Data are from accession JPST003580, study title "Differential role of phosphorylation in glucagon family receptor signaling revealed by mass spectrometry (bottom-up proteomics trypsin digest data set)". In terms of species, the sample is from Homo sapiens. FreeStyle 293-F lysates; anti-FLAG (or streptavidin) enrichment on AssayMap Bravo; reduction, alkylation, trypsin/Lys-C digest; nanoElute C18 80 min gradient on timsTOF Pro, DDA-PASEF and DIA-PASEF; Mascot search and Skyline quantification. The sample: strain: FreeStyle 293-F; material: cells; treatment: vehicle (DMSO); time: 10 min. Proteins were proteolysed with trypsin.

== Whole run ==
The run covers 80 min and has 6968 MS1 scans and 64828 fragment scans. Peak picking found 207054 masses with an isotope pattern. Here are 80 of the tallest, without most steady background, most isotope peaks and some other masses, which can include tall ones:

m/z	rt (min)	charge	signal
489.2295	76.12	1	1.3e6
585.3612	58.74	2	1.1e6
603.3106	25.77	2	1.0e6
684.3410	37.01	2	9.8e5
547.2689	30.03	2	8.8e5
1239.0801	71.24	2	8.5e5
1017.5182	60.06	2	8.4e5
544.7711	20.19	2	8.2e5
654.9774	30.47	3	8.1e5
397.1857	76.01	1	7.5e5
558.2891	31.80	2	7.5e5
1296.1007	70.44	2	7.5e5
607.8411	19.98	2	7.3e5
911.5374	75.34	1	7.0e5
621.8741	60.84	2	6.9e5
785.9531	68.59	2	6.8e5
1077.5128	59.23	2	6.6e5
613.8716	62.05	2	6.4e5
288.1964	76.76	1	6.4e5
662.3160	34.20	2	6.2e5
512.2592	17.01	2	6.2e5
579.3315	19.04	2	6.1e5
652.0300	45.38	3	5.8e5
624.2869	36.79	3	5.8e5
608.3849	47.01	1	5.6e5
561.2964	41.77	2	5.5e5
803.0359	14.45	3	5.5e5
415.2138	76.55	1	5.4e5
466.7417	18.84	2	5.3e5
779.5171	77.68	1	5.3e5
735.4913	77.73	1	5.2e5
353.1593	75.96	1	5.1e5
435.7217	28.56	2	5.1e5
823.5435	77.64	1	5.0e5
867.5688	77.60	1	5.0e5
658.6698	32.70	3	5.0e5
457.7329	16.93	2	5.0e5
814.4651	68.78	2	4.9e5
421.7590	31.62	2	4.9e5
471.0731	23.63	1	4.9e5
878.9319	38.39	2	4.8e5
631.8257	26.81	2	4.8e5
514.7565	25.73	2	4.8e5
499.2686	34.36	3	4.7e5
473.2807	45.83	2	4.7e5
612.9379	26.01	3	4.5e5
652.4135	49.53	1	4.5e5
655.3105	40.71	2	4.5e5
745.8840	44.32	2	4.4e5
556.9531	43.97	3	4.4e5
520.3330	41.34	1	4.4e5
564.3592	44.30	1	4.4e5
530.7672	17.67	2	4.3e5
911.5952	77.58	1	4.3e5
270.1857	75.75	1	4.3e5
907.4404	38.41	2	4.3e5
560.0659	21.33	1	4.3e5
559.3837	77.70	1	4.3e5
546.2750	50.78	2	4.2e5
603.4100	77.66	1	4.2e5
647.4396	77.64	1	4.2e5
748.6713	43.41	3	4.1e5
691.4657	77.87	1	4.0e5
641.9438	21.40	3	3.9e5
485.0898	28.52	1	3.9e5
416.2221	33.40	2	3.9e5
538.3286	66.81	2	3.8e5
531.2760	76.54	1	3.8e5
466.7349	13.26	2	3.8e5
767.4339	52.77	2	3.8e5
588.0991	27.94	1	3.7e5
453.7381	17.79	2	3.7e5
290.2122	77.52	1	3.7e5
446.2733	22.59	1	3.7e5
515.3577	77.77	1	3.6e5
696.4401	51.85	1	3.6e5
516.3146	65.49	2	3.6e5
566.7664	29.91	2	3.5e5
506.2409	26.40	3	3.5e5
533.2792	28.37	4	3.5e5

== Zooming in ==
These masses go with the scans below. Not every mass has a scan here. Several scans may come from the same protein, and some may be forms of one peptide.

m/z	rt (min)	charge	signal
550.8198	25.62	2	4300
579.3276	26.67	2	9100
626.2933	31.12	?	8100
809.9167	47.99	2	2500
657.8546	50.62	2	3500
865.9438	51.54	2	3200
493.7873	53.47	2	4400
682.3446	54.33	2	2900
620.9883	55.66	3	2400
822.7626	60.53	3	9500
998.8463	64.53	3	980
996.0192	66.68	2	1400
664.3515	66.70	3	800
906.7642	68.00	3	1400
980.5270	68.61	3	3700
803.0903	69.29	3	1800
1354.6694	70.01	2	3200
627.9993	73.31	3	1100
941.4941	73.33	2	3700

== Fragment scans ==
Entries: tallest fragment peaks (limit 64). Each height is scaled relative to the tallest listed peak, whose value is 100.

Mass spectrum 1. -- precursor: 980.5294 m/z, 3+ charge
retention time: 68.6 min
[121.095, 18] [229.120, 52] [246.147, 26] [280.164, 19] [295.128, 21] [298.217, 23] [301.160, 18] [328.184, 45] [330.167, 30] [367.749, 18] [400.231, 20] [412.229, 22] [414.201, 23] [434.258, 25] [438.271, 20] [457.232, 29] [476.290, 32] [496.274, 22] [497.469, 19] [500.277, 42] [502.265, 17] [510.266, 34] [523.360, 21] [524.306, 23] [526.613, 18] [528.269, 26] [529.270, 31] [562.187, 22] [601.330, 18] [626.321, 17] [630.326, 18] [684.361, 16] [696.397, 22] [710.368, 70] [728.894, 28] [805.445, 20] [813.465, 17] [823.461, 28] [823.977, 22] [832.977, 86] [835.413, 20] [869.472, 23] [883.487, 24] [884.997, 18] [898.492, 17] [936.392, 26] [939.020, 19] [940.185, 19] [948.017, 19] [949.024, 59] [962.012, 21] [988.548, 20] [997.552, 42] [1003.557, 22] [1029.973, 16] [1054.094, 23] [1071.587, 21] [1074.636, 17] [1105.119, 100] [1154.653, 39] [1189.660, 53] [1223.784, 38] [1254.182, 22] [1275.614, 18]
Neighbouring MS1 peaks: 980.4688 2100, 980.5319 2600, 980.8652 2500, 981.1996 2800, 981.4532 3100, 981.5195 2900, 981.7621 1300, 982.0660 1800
Peak identities: no assignments
Proposed peptide: no confident match

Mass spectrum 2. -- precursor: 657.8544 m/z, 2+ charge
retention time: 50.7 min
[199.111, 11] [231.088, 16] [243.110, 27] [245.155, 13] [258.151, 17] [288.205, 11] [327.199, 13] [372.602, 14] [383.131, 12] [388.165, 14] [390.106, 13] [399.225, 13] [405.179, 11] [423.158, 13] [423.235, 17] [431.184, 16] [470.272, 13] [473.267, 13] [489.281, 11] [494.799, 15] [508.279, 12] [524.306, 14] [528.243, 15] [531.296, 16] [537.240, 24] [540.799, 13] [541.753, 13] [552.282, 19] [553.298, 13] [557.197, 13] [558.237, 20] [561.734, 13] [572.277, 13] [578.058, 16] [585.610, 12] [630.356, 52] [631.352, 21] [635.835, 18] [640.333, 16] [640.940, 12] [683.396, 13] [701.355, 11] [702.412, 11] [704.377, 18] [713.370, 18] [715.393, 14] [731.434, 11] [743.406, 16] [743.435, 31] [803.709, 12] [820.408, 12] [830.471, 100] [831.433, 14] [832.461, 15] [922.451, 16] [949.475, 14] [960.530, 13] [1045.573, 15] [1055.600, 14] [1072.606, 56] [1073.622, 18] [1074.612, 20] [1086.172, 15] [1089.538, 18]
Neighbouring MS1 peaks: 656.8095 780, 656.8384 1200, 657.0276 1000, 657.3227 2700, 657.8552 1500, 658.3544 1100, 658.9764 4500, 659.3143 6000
Peak identities:
| m/z | ion |
|---|---|
| 288.205 | y2 +IR |
| 531.296 | y4 +EN |
| 630.356 | y5 +V |
| 743.435 | y6 +I |
| 830.471 | y7 +S |
| 1072.606 | y9 +LE |
| 243.110 | b2 +(+57.02)-GQ |
| 572.277 | b5 +LES |
Proposed peptide: (+57.02)-GQLESIVENIR
Certainty: 70%
Could also be: another sequence or form 30%

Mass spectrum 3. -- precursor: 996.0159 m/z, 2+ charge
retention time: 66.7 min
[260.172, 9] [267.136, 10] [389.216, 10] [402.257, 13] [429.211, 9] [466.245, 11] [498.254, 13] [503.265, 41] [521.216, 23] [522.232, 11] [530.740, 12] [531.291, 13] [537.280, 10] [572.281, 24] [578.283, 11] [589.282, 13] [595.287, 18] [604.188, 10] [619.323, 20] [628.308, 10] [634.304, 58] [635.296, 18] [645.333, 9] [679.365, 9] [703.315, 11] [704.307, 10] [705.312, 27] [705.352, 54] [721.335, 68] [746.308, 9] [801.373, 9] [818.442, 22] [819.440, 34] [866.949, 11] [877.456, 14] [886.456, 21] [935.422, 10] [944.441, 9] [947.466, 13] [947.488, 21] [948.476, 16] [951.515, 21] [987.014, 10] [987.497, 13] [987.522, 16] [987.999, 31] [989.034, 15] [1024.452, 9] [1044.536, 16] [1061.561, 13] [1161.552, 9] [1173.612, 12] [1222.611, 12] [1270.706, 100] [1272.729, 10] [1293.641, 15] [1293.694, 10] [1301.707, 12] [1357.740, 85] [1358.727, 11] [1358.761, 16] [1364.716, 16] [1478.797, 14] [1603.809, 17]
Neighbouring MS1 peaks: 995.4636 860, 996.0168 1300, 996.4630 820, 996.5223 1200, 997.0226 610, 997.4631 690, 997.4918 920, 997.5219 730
Peak identities:
| m/z | ion |
|---|---|
| 531.291 | y4 |
| 705.352 | y6 +SS |
| 818.442 | y7 +L |
| 947.488 | y8 +E |
| 1270.706 | y11 +PLL |
| 1357.740 | y12 +S |
| 679.365 | y12 2+ |
| 389.216 | b3 +IFQ |
| 503.265 | b4 +N |
| 634.304 | b5 +M |
| 721.335 | b6 +S |
| 1173.612 | b10 |
| 703.315 | b6-H2O |
| 704.307 | b6-NH3 |
| 801.373 | b7-NH3 |
| 987.014 | prec-H2O 2+ |
| 987.497 | prec-NH3 2+ |
| 521.216 | int FQNM |
| 987.522 | prec-H2O 2+ 13C |
| 987.999 | prec-NH3 2+ 13C |
Proposed peptide: IFQNMSPLLELSSENLR
Certainty: 99%

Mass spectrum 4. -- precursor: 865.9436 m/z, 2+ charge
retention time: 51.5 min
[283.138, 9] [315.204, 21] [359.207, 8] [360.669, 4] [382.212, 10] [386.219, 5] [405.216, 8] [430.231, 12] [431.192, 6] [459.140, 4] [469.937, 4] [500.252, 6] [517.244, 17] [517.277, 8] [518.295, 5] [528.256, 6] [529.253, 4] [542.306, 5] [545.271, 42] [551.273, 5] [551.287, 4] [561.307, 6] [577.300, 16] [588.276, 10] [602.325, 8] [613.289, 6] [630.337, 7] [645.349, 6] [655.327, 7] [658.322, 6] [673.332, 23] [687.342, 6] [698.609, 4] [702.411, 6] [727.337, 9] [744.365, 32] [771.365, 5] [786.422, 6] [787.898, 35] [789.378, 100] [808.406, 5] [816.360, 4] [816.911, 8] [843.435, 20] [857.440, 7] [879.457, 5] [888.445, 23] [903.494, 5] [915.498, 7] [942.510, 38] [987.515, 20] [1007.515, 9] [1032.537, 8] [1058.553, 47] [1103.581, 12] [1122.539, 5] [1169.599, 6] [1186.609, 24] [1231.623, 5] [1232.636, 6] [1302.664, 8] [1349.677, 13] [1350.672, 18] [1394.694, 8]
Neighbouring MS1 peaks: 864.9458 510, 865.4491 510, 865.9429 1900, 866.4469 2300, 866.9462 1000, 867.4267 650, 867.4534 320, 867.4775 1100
Peak identities:
| m/z | ion |
|---|---|
| 315.204 | y3 +PAK |
| 430.231 | y4 +D |
| 577.300 | y5 +F |
| 789.378 | y7 +PD |
| 888.445 | y8 +V |
| 987.515 | y9 +V |
| 1058.553 | y10 +A |
| 1186.609 | y11 +Q |
| 1349.677 | y12 +Y |
| 787.898 | y14 2+ +PQ |
| 382.212 | b4 |
| 545.271 | b5 +Y |
| 673.332 | b6 +Q |
| 744.365 | b7 +A |
| 843.435 | b8 +V |
| 942.510 | b9 +V |
| 771.365 | y7-H2O |
| 1169.599 | y11-NH3 |
| 655.327 | b6-H2O |
| 727.337 | b7-NH3 |
| 517.277 | a5 |
| 857.440 | prec-NH3 2+ |
| 283.138 | int GPQ |
| 431.192 | int FDPA |
| 517.244 | int PQYQ |
| 588.276 | int PQYQA |
| 1350.672 | y12 13C |
Proposed peptide: VGPQYQAVVPDFDPAK
Certainty: 99%

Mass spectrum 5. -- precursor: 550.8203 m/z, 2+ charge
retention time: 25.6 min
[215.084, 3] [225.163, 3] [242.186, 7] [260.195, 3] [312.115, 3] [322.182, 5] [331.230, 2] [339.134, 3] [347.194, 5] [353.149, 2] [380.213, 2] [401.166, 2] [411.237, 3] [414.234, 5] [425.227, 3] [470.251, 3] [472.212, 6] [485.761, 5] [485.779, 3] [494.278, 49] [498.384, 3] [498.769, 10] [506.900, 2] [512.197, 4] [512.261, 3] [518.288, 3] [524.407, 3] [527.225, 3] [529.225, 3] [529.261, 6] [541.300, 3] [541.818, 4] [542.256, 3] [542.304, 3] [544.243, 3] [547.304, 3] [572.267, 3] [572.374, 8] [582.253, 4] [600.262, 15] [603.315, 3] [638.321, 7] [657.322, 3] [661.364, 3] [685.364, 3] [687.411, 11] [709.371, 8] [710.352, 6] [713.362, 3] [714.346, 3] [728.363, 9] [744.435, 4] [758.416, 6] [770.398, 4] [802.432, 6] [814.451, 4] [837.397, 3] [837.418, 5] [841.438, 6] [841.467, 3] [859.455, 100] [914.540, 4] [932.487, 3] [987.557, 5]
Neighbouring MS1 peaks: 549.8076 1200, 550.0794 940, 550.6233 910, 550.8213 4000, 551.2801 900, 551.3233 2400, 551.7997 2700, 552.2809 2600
Peak identities:
| m/z | ion |
|---|---|
| 260.195 | y2 +IK |
| 331.230 | y3 +A |
| 572.374 | y5 +LQ |
| 687.411 | y6 +D |
| 802.432 | y7 +D |
| 859.455 | y8 +G |
| 987.557 | y9 +K |
| 494.278 | y9 2+ |
| 242.186 | b2 +LK |
| 414.234 | b4 +GD |
| 529.261 | b5 +D |
| 770.398 | b7 +LQ |
| 841.438 | b8 +A |
| 485.761 | y9-NH3 2+ |
| 225.163 | b2-NH3 |
| 541.818 | prec-H2O 2+ |
| 542.304 | prec-NH3 2+ |
| 401.166 | int GDDL |
Proposed peptide: LKGDDLQAIK
Certainty: 99%

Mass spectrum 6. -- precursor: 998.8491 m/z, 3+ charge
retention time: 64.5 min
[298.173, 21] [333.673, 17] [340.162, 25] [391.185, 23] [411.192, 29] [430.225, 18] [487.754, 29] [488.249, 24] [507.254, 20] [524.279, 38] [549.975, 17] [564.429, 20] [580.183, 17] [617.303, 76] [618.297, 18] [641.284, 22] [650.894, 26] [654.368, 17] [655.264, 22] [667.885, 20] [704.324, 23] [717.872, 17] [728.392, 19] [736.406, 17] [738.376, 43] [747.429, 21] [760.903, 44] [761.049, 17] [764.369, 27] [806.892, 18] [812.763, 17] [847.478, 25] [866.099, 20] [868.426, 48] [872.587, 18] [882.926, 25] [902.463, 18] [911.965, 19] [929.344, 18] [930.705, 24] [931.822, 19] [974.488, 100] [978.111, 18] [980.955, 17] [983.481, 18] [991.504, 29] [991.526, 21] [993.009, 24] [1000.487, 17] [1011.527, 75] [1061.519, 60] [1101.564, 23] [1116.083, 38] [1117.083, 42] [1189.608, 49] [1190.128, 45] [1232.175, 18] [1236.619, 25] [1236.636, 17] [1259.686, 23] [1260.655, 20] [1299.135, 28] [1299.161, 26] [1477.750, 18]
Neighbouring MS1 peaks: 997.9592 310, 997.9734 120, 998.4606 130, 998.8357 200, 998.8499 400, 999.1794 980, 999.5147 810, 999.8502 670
Peak identities:
| m/z | ion |
|---|---|
| 974.488 | y9 |
| 487.754 | y9 2+ |
| 1061.519 | y10 +S |
| 738.376 | y14 2+ |
| 868.426 | y16 2+ +PY |
| 340.162 | b4 |
| 411.192 | b5 +A |
| 524.279 | b6 +I |
| 1259.686 | b13 |
| 430.225 | y8-H2O 2+ |
| 1236.636 | b25-H2O 2+ |
| 298.173 | int IPS |
Proposed peptide: (+57.02)-AGGPAIPSHLLSTPYPFGLSPSSVVQDSR
Certainty: 40%
Could also be: another sequence or form 60%

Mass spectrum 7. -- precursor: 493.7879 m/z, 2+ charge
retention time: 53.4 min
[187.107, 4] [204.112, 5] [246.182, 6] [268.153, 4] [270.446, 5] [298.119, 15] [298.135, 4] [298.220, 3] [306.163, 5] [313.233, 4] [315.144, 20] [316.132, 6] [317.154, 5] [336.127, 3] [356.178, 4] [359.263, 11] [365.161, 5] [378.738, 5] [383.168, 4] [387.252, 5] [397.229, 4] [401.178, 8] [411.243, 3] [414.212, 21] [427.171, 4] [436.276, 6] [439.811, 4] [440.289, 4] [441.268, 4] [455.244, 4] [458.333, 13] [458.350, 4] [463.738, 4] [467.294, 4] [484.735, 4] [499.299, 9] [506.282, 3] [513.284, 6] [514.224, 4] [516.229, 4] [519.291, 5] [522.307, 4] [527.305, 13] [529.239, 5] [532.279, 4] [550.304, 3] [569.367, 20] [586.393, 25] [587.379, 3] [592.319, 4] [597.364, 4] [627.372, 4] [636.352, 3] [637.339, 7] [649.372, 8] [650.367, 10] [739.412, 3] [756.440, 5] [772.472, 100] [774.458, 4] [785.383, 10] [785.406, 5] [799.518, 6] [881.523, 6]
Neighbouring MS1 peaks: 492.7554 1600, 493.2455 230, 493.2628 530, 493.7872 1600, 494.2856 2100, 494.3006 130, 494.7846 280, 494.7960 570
Peak identities:
| m/z | ion |
|---|---|
| 246.182 | y2 +VK |
| 359.263 | y3 +I |
| 458.333 | y4 +V |
| 586.393 | y5 +Q |
| 772.472 | y6 +W |
| 436.276 | y7 2+ +V |
| 401.178 | b3 +DVW |
| 529.239 | b4 +Q |
| 569.367 | y5-NH3 |
| 383.168 | b3-H2O |
| 187.107 | a2 |
| 315.144 | int WQ |
| 414.212 | int VWQ |
| 440.289 | int QVIV |
| 513.284 | int VWQV |
Proposed peptide: DVWQVIVK
Certainty: 99%

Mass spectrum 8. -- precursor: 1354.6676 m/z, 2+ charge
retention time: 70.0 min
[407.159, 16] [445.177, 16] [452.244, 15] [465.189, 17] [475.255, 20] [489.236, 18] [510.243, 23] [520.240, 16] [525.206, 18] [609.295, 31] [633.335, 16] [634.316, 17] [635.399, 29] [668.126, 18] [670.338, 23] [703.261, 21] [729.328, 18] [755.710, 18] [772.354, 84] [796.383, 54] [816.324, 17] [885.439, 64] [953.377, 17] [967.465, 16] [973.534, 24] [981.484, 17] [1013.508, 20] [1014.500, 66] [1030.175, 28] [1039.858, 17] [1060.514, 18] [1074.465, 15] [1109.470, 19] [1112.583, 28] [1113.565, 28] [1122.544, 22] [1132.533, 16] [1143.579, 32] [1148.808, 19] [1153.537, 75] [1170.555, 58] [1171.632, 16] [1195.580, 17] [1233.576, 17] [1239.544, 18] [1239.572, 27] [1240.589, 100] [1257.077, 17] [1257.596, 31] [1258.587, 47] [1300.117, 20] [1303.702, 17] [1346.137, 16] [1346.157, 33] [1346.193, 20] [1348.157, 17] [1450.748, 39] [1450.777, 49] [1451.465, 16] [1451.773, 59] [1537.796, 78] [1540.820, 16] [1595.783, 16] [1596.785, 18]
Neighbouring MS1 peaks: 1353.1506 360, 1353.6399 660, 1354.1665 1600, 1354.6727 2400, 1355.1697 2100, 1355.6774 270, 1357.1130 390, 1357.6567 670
Peak identities:
| m/z | ion |
|---|---|
| 609.295 | y5 |
| 772.354 | y6 +Y |
| 885.439 | y7 +L |
| 1013.508 | y8 +Q |
| 1112.583 | y9 +V |
| 1450.748 | y12 +PLQ |
| 1537.796 | y13 +S |
| 633.335 | b5 |
| 796.383 | b6 +Y |
| 1170.555 | b9 +C(+57.02)TL |
| 1257.596 | b10 +S |
| 1595.783 | b13 +PLQ |
| 452.244 | b4-H2O |
| 1153.537 | b9-NH3 |
| 1239.572 | b10-H2O |
| 407.159 | int QDY |
| 520.240 | int IQDY |
| 1596.785 | b13 13C |
Proposed peptide: IIQDYYC(+57.02)TLSPLQVQLYEDFAK with an M+1 precursor
Certainty: 70%
Could also be: IIQ(+0.98)DYYC(+57.02)TLSPLQVQLYEDFAK 15%; another sequence or form 15%

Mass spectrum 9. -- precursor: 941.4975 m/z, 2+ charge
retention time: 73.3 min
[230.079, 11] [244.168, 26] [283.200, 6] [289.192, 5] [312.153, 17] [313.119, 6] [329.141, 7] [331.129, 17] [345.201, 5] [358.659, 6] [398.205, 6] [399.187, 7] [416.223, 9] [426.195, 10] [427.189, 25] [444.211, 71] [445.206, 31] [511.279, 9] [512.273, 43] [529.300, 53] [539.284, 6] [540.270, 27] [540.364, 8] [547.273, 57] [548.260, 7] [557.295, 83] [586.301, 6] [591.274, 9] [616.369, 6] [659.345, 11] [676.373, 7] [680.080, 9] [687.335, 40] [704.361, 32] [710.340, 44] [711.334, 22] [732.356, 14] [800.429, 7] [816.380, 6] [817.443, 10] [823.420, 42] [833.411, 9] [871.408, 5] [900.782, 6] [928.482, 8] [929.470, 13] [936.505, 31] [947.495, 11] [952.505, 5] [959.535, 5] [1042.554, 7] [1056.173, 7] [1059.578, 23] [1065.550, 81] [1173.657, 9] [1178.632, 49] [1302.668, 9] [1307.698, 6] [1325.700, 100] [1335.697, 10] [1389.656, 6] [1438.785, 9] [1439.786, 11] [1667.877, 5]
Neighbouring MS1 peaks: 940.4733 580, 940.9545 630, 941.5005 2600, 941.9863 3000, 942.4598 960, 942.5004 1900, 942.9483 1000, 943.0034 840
Peak identities:
| m/z | ion |
|---|---|
| 244.168 | y2 +PK |
| 547.273 | y5 +STD |
| 710.340 | y6 +Y |
| 823.420 | y7 +L |
| 936.505 | y8 +I |
| 1065.550 | y9 +E |
| 1178.632 | y10 +L |
| 1325.700 | y11 +F |
| 1438.785 | y12 +I |
| 1667.877 | y14 +DN |
| 444.211 | b4 |
| 557.295 | b5 +I |
| 704.361 | b6 +F |
| 817.443 | b7 +L |
| 1059.578 | b9 +EI |
| 1307.698 | y11-H2O |
| 312.153 | b3-H2O |
| 426.195 | b4-H2O |
| 427.189 | b4-NH3 |
| 539.284 | b5-H2O |
| 540.270 | b5-NH3 |
| 687.335 | b6-NH3 |
| 800.429 | b7-NH3 |
| 928.482 | b8-H2O |
| 929.470 | b8-NH3 |
| 1042.554 | b9-NH3 |
| 529.300 | a5 |
| 230.079 | int DN |
| 1439.786 | y12 13C |
Proposed peptide: LTDNIFLEILYSTDPK
Certainty: 99%

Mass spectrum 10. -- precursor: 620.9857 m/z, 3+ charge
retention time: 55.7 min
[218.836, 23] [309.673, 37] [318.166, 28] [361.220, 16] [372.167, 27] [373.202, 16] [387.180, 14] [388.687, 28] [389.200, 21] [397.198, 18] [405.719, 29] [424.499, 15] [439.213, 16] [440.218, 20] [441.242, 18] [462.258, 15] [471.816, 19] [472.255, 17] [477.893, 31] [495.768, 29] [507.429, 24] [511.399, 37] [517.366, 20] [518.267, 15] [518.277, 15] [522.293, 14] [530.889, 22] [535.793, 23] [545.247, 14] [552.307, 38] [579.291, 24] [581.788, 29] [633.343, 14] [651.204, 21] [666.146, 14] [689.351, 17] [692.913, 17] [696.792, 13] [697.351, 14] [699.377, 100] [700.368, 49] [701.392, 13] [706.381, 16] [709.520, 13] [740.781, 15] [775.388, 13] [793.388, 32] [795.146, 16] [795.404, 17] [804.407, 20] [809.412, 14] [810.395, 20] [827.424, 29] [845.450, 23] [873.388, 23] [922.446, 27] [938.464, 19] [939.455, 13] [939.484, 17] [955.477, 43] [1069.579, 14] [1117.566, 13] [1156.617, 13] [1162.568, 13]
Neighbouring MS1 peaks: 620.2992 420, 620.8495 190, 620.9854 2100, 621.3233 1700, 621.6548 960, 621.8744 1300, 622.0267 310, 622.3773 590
Peak identities:
| m/z | ion |
|---|---|
| 439.213 | y3 +YEK |
| 552.307 | y4 +I |
| 699.377 | y5 +F |
| 827.424 | y6 +Q |
| 955.477 | y7 +Q |
| 793.388 | b7 |
| 397.198 | b7 2+ |
| 1162.568 | b10 +LQQ |
| 581.788 | b10 2+ |
| 809.412 | y6-H2O |
| 810.395 | y6-NH3 |
| 938.464 | y7-NH3 |
| 775.388 | b7-H2O |
Proposed peptide: DPVH(+57.02)TVSLQQFIYEK
Certainty: 20%
Could also be: (+57.02)-DPVHTVSLQQFIYEK 5%; another sequence or form 75%

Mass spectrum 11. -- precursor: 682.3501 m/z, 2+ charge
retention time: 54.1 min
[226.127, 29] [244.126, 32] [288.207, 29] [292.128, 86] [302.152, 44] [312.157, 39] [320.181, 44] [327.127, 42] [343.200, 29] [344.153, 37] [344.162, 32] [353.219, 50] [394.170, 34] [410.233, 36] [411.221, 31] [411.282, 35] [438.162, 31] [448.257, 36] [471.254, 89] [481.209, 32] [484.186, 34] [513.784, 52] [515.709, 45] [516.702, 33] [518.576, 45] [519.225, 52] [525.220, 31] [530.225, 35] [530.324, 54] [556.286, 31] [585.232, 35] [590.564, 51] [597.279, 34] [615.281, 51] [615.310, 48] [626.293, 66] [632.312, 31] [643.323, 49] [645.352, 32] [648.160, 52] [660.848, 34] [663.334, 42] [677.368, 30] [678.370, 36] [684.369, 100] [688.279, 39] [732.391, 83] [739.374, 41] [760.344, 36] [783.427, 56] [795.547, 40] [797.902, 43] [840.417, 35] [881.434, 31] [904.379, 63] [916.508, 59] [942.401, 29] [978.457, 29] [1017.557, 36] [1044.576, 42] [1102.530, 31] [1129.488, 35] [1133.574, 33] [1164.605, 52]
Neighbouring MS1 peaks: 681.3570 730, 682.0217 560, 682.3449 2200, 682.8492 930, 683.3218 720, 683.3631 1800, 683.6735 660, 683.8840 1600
Peak identities:
| m/z | ion |
|---|---|
| 530.324 | y5 |
| 645.352 | y6 +D |
| 732.391 | y7 +S |
| 916.508 | y9 +AI |
| 1044.576 | y10 +Q |
| 519.225 | b4 |
| 632.312 | b5 +I |
| 244.126 | y2-NH3 |
| 513.784 | y10-H2O 2+ |
| 615.281 | b5-NH3 |
| 292.128 | a2 |
Proposed peptide: (+57.02)-DFQAISDVIGNK
Certainty: 65%
Could also be: another sequence or form 35%

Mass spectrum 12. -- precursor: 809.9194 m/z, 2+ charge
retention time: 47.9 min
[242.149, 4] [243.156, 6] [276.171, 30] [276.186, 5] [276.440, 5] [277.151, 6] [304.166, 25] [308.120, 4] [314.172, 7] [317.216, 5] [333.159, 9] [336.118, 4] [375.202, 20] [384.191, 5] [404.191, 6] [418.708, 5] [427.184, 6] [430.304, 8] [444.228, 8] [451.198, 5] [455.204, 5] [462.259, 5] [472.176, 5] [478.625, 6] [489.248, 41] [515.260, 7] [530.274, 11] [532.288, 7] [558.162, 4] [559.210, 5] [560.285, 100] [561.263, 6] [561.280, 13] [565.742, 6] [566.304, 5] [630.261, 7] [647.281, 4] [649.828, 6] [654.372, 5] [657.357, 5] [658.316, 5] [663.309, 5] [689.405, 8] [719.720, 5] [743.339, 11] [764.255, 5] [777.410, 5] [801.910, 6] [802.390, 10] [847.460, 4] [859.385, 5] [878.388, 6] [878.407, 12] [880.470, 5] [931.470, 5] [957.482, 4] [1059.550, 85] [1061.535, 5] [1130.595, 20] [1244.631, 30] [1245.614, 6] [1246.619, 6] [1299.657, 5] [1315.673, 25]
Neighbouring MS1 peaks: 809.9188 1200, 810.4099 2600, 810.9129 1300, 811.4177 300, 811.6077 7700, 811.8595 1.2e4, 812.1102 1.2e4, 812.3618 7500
Peak identities:
| m/z | ion |
|---|---|
| 317.216 | y3 +GLK |
| 430.304 | y4 +I |
| 689.405 | y6 +C(+57.02)V |
| 847.460 | y8 +SA |
| 1059.550 | y10 +PD |
| 530.274 | y10 2+ |
| 1130.595 | y11 +A |
| 1244.631 | y12 +N |
| 1315.673 | y13 +A |
| 304.166 | b2 +(+57.02)-VF |
| 375.202 | b3 +A |
| 489.248 | b4 +N |
| 560.285 | b5 +A |
| 859.385 | b8 +PDS |
| 649.828 | y13-NH3 2+ |
| 276.171 | a2 |
| 532.288 | a5 |
| 404.191 | int FANA |
| 444.228 | int AC(+57.02)VI |
Proposed peptide: (+57.02)-VFANAPDSAC(+57.02)VIGLK
Certainty: 75%
Could also be: another sequence or form 25%

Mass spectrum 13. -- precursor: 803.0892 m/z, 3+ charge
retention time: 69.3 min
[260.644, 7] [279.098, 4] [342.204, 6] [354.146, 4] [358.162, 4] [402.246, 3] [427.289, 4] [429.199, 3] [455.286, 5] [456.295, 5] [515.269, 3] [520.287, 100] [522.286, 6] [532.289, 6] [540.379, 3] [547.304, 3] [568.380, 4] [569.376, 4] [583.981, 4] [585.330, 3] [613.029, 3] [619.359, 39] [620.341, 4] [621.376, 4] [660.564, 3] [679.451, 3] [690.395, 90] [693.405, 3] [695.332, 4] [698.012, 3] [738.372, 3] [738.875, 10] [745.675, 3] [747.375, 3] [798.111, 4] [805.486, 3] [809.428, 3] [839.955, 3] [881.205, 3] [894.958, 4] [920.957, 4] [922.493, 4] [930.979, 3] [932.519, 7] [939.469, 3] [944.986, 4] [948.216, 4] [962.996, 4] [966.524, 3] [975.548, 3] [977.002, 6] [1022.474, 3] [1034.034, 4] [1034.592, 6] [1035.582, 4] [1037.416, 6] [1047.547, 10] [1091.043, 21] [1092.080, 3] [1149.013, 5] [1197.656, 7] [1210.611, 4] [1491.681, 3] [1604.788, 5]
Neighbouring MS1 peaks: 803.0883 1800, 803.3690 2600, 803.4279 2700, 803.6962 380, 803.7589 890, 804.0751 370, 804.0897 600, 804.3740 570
Peak identities:
| m/z | ion |
|---|---|
| 520.287 | y4 |
| 260.644 | y4 2+ |
| 619.359 | y5 +V |
| 690.395 | y6 +A |
| 402.246 | y7 2+ +I |
| 932.519 | y8 +E |
| 1047.547 | y9 +D |
| 1210.611 | y10 +Y |
| 977.002 | y16 2+ |
| 1091.043 | y18 2+ +DI |
| 342.204 | b3 +LLD |
| 455.286 | b4 +I |
| 568.380 | b5 +L |
| 1034.592 | b9 |
| 1197.656 | b10 +Y |
| 738.372 | b12 2+ +YD |
| 1604.788 | b13 +E |
| 894.958 | b15 2+ +IA |
| 515.269 | y9-H2O 2+ |
| 540.379 | a5 |
| 279.098 | int YD |
| 358.162 | int DEI |
| 429.199 | int DEIA |
Proposed peptide: LLDILSEHLYYDEIAVPFTR
Certainty: 99%

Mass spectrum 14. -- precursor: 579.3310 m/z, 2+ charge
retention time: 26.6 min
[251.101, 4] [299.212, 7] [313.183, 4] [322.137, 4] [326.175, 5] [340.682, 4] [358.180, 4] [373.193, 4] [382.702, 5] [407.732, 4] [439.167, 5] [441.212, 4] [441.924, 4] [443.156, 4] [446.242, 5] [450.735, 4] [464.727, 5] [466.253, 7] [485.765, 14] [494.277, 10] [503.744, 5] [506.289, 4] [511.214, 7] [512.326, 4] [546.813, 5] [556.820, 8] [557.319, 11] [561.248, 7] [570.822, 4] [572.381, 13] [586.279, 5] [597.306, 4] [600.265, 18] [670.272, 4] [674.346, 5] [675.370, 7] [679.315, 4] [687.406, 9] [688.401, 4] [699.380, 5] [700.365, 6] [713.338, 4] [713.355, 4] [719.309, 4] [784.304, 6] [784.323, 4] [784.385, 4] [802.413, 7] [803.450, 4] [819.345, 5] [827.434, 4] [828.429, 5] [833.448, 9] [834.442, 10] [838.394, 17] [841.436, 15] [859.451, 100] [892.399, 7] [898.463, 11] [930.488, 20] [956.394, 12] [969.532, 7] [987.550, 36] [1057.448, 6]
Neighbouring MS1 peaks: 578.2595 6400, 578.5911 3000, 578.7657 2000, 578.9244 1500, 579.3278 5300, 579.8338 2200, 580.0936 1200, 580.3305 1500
Against scan 5, the neutral mass is about 57.02 Da heavier. Shared peaks include that scan's y5, y6, y8, y9 and y9 2+. Moved by the same mass: that scan's b2 to 299.212, b5 to 586.279, b7 to 827.434, b8 to 898.463.
Peak identities:
| m/z | ion |
|---|---|
| 572.381 | y5 |
| 687.406 | y6 +D |
| 859.451 | y8 +GD |
| 987.550 | y9 +K |
| 494.277 | y9 2+ |
| 299.212 | b2 +(+57.02)-LK |
| 586.279 | b5 +GDD |
| 699.380 | b6 +L |
| 827.434 | b7 +Q |
| 898.463 | b8 +A |
| 841.436 | y8-H2O |
| 969.532 | y9-H2O |
| 485.765 | y9-NH3 2+ |
| 570.822 | prec-NH3 2+ |
Proposed peptide: (+57.02)-LKGDDLQAIK
Certainty: 80%
Could also be: another sequence or form 20%

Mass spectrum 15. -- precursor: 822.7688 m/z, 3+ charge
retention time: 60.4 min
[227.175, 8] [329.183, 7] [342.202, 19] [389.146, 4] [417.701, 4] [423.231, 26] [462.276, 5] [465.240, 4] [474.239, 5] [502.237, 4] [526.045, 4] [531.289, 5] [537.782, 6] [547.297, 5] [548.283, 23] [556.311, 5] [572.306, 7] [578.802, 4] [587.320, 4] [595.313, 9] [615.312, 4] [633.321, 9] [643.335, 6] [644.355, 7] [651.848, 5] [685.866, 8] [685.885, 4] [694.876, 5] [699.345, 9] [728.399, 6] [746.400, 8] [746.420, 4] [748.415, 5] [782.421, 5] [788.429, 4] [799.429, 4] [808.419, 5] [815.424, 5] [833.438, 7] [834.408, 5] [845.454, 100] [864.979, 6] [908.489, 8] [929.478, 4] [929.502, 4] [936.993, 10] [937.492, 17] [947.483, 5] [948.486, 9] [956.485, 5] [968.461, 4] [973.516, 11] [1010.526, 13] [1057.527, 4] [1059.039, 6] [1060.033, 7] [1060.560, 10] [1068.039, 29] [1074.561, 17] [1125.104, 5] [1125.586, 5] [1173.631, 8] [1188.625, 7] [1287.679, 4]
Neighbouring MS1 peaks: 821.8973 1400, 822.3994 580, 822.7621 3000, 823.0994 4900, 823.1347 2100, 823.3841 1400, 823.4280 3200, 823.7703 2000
Peak identities:
| m/z | ion |
|---|---|
| 1188.625 | y10 |
| 643.335 | y11 2+ +P |
Proposed peptide: GSLSMGPAPRARPWTRDSASLPR
Certainty: 25%
Could also be: LTDN(+0.98)IFLEILYSTDPKLKDAR 15%; another sequence or form 60%

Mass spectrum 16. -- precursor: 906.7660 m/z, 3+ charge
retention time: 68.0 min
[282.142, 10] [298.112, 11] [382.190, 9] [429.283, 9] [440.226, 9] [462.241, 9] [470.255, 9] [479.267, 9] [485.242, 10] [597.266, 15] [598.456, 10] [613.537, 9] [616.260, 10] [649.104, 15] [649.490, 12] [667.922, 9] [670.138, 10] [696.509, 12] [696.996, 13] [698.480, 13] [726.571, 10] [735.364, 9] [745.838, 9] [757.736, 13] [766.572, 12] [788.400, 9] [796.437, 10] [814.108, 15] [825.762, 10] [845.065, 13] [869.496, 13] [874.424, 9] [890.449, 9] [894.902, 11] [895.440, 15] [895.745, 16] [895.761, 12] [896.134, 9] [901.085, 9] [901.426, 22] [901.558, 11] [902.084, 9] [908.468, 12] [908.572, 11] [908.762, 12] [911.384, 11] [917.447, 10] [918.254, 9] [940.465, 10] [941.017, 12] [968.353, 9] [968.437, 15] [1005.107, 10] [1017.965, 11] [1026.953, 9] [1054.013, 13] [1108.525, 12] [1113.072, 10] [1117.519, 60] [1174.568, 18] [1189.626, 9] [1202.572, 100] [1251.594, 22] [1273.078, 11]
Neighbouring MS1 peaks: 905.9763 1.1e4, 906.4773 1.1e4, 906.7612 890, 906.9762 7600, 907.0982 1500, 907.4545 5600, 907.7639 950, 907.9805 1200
Peak identities:
| m/z | ion |
|---|---|
| 788.400 | y6 |
| 917.447 | y7 +E |
| 1117.519 | y18 2+ |
| 1202.572 | y20 2+ +GI |
| 485.242 | b4 |
| 901.426 | b15 2+ |
| 1108.525 | y18-H2O 2+ |
| 597.266 | b5-NH3 |
| 901.085 | prec-NH3 3+ |
Proposed peptide: WQGIEAVFEAYQEHIEEQNLER
Certainty: 60%
Could also be: another sequence or form 40%

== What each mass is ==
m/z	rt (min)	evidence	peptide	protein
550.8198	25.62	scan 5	LKGDDLQAIK	HNRNPC (or a close relative)
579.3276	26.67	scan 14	(+57.02)-LKGDDLQAIK (uncertain)	HNRNPC (or a close relative), if the peptide is right
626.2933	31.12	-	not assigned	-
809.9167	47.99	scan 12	(+57.02)-VFANAPDSAC(+57.02)VIGLK (uncertain)	PFKL, if the peptide is right
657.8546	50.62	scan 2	(+57.02)-GQLESIVENIR (uncertain)	PFKL, if the peptide is right
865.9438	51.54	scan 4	VGPQYQAVVPDFDPAK	RCOR1
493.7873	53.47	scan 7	DVWQVIVK	IRS4
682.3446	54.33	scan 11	(+57.02)-DFQAISDVIGNK (uncertain)	RCOR1, if the peptide is right
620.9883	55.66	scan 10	DPVH(+57.02)TVSLQQFIYEK (only a guess)	IPO11, if the peptide is right
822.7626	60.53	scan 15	GSLSMGPAPRARPWTRDSASLPR (only a guess)	-
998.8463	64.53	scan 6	(+57.02)-AGGPAIPSHLLSTPYPFGLSPSSVVQDSR (only a guess)	GSE1, if the peptide is right
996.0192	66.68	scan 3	IFQNMSPLLELSSENLR	IPO11
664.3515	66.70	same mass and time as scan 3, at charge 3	IFQNMSPLLELSSENLR	IPO11
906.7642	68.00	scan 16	WQGIEAVFEAYQEHIEEQNLER (uncertain)	GSE1, if the peptide is right
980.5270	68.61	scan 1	not assigned	-
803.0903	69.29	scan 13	LLDILSEHLYYDEIAVPFTR	BTAF1
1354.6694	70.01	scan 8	IIQDYYC(+57.02)TLSPLQVQLYEDFAK with an M+1 precursor (modification uncertain)	BTAF1
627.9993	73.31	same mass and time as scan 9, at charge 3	LTDNIFLEILYSTDPK	SAMHD1
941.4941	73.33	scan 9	LTDNIFLEILYSTDPK	SAMHD1

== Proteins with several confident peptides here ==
- Scans 8 and 13: 2 peptides of TATA-binding protein-associated factor 172 (BTAF1, O14981). These scans cover residues 754-773 and 1516-1537 of its 1849 residues.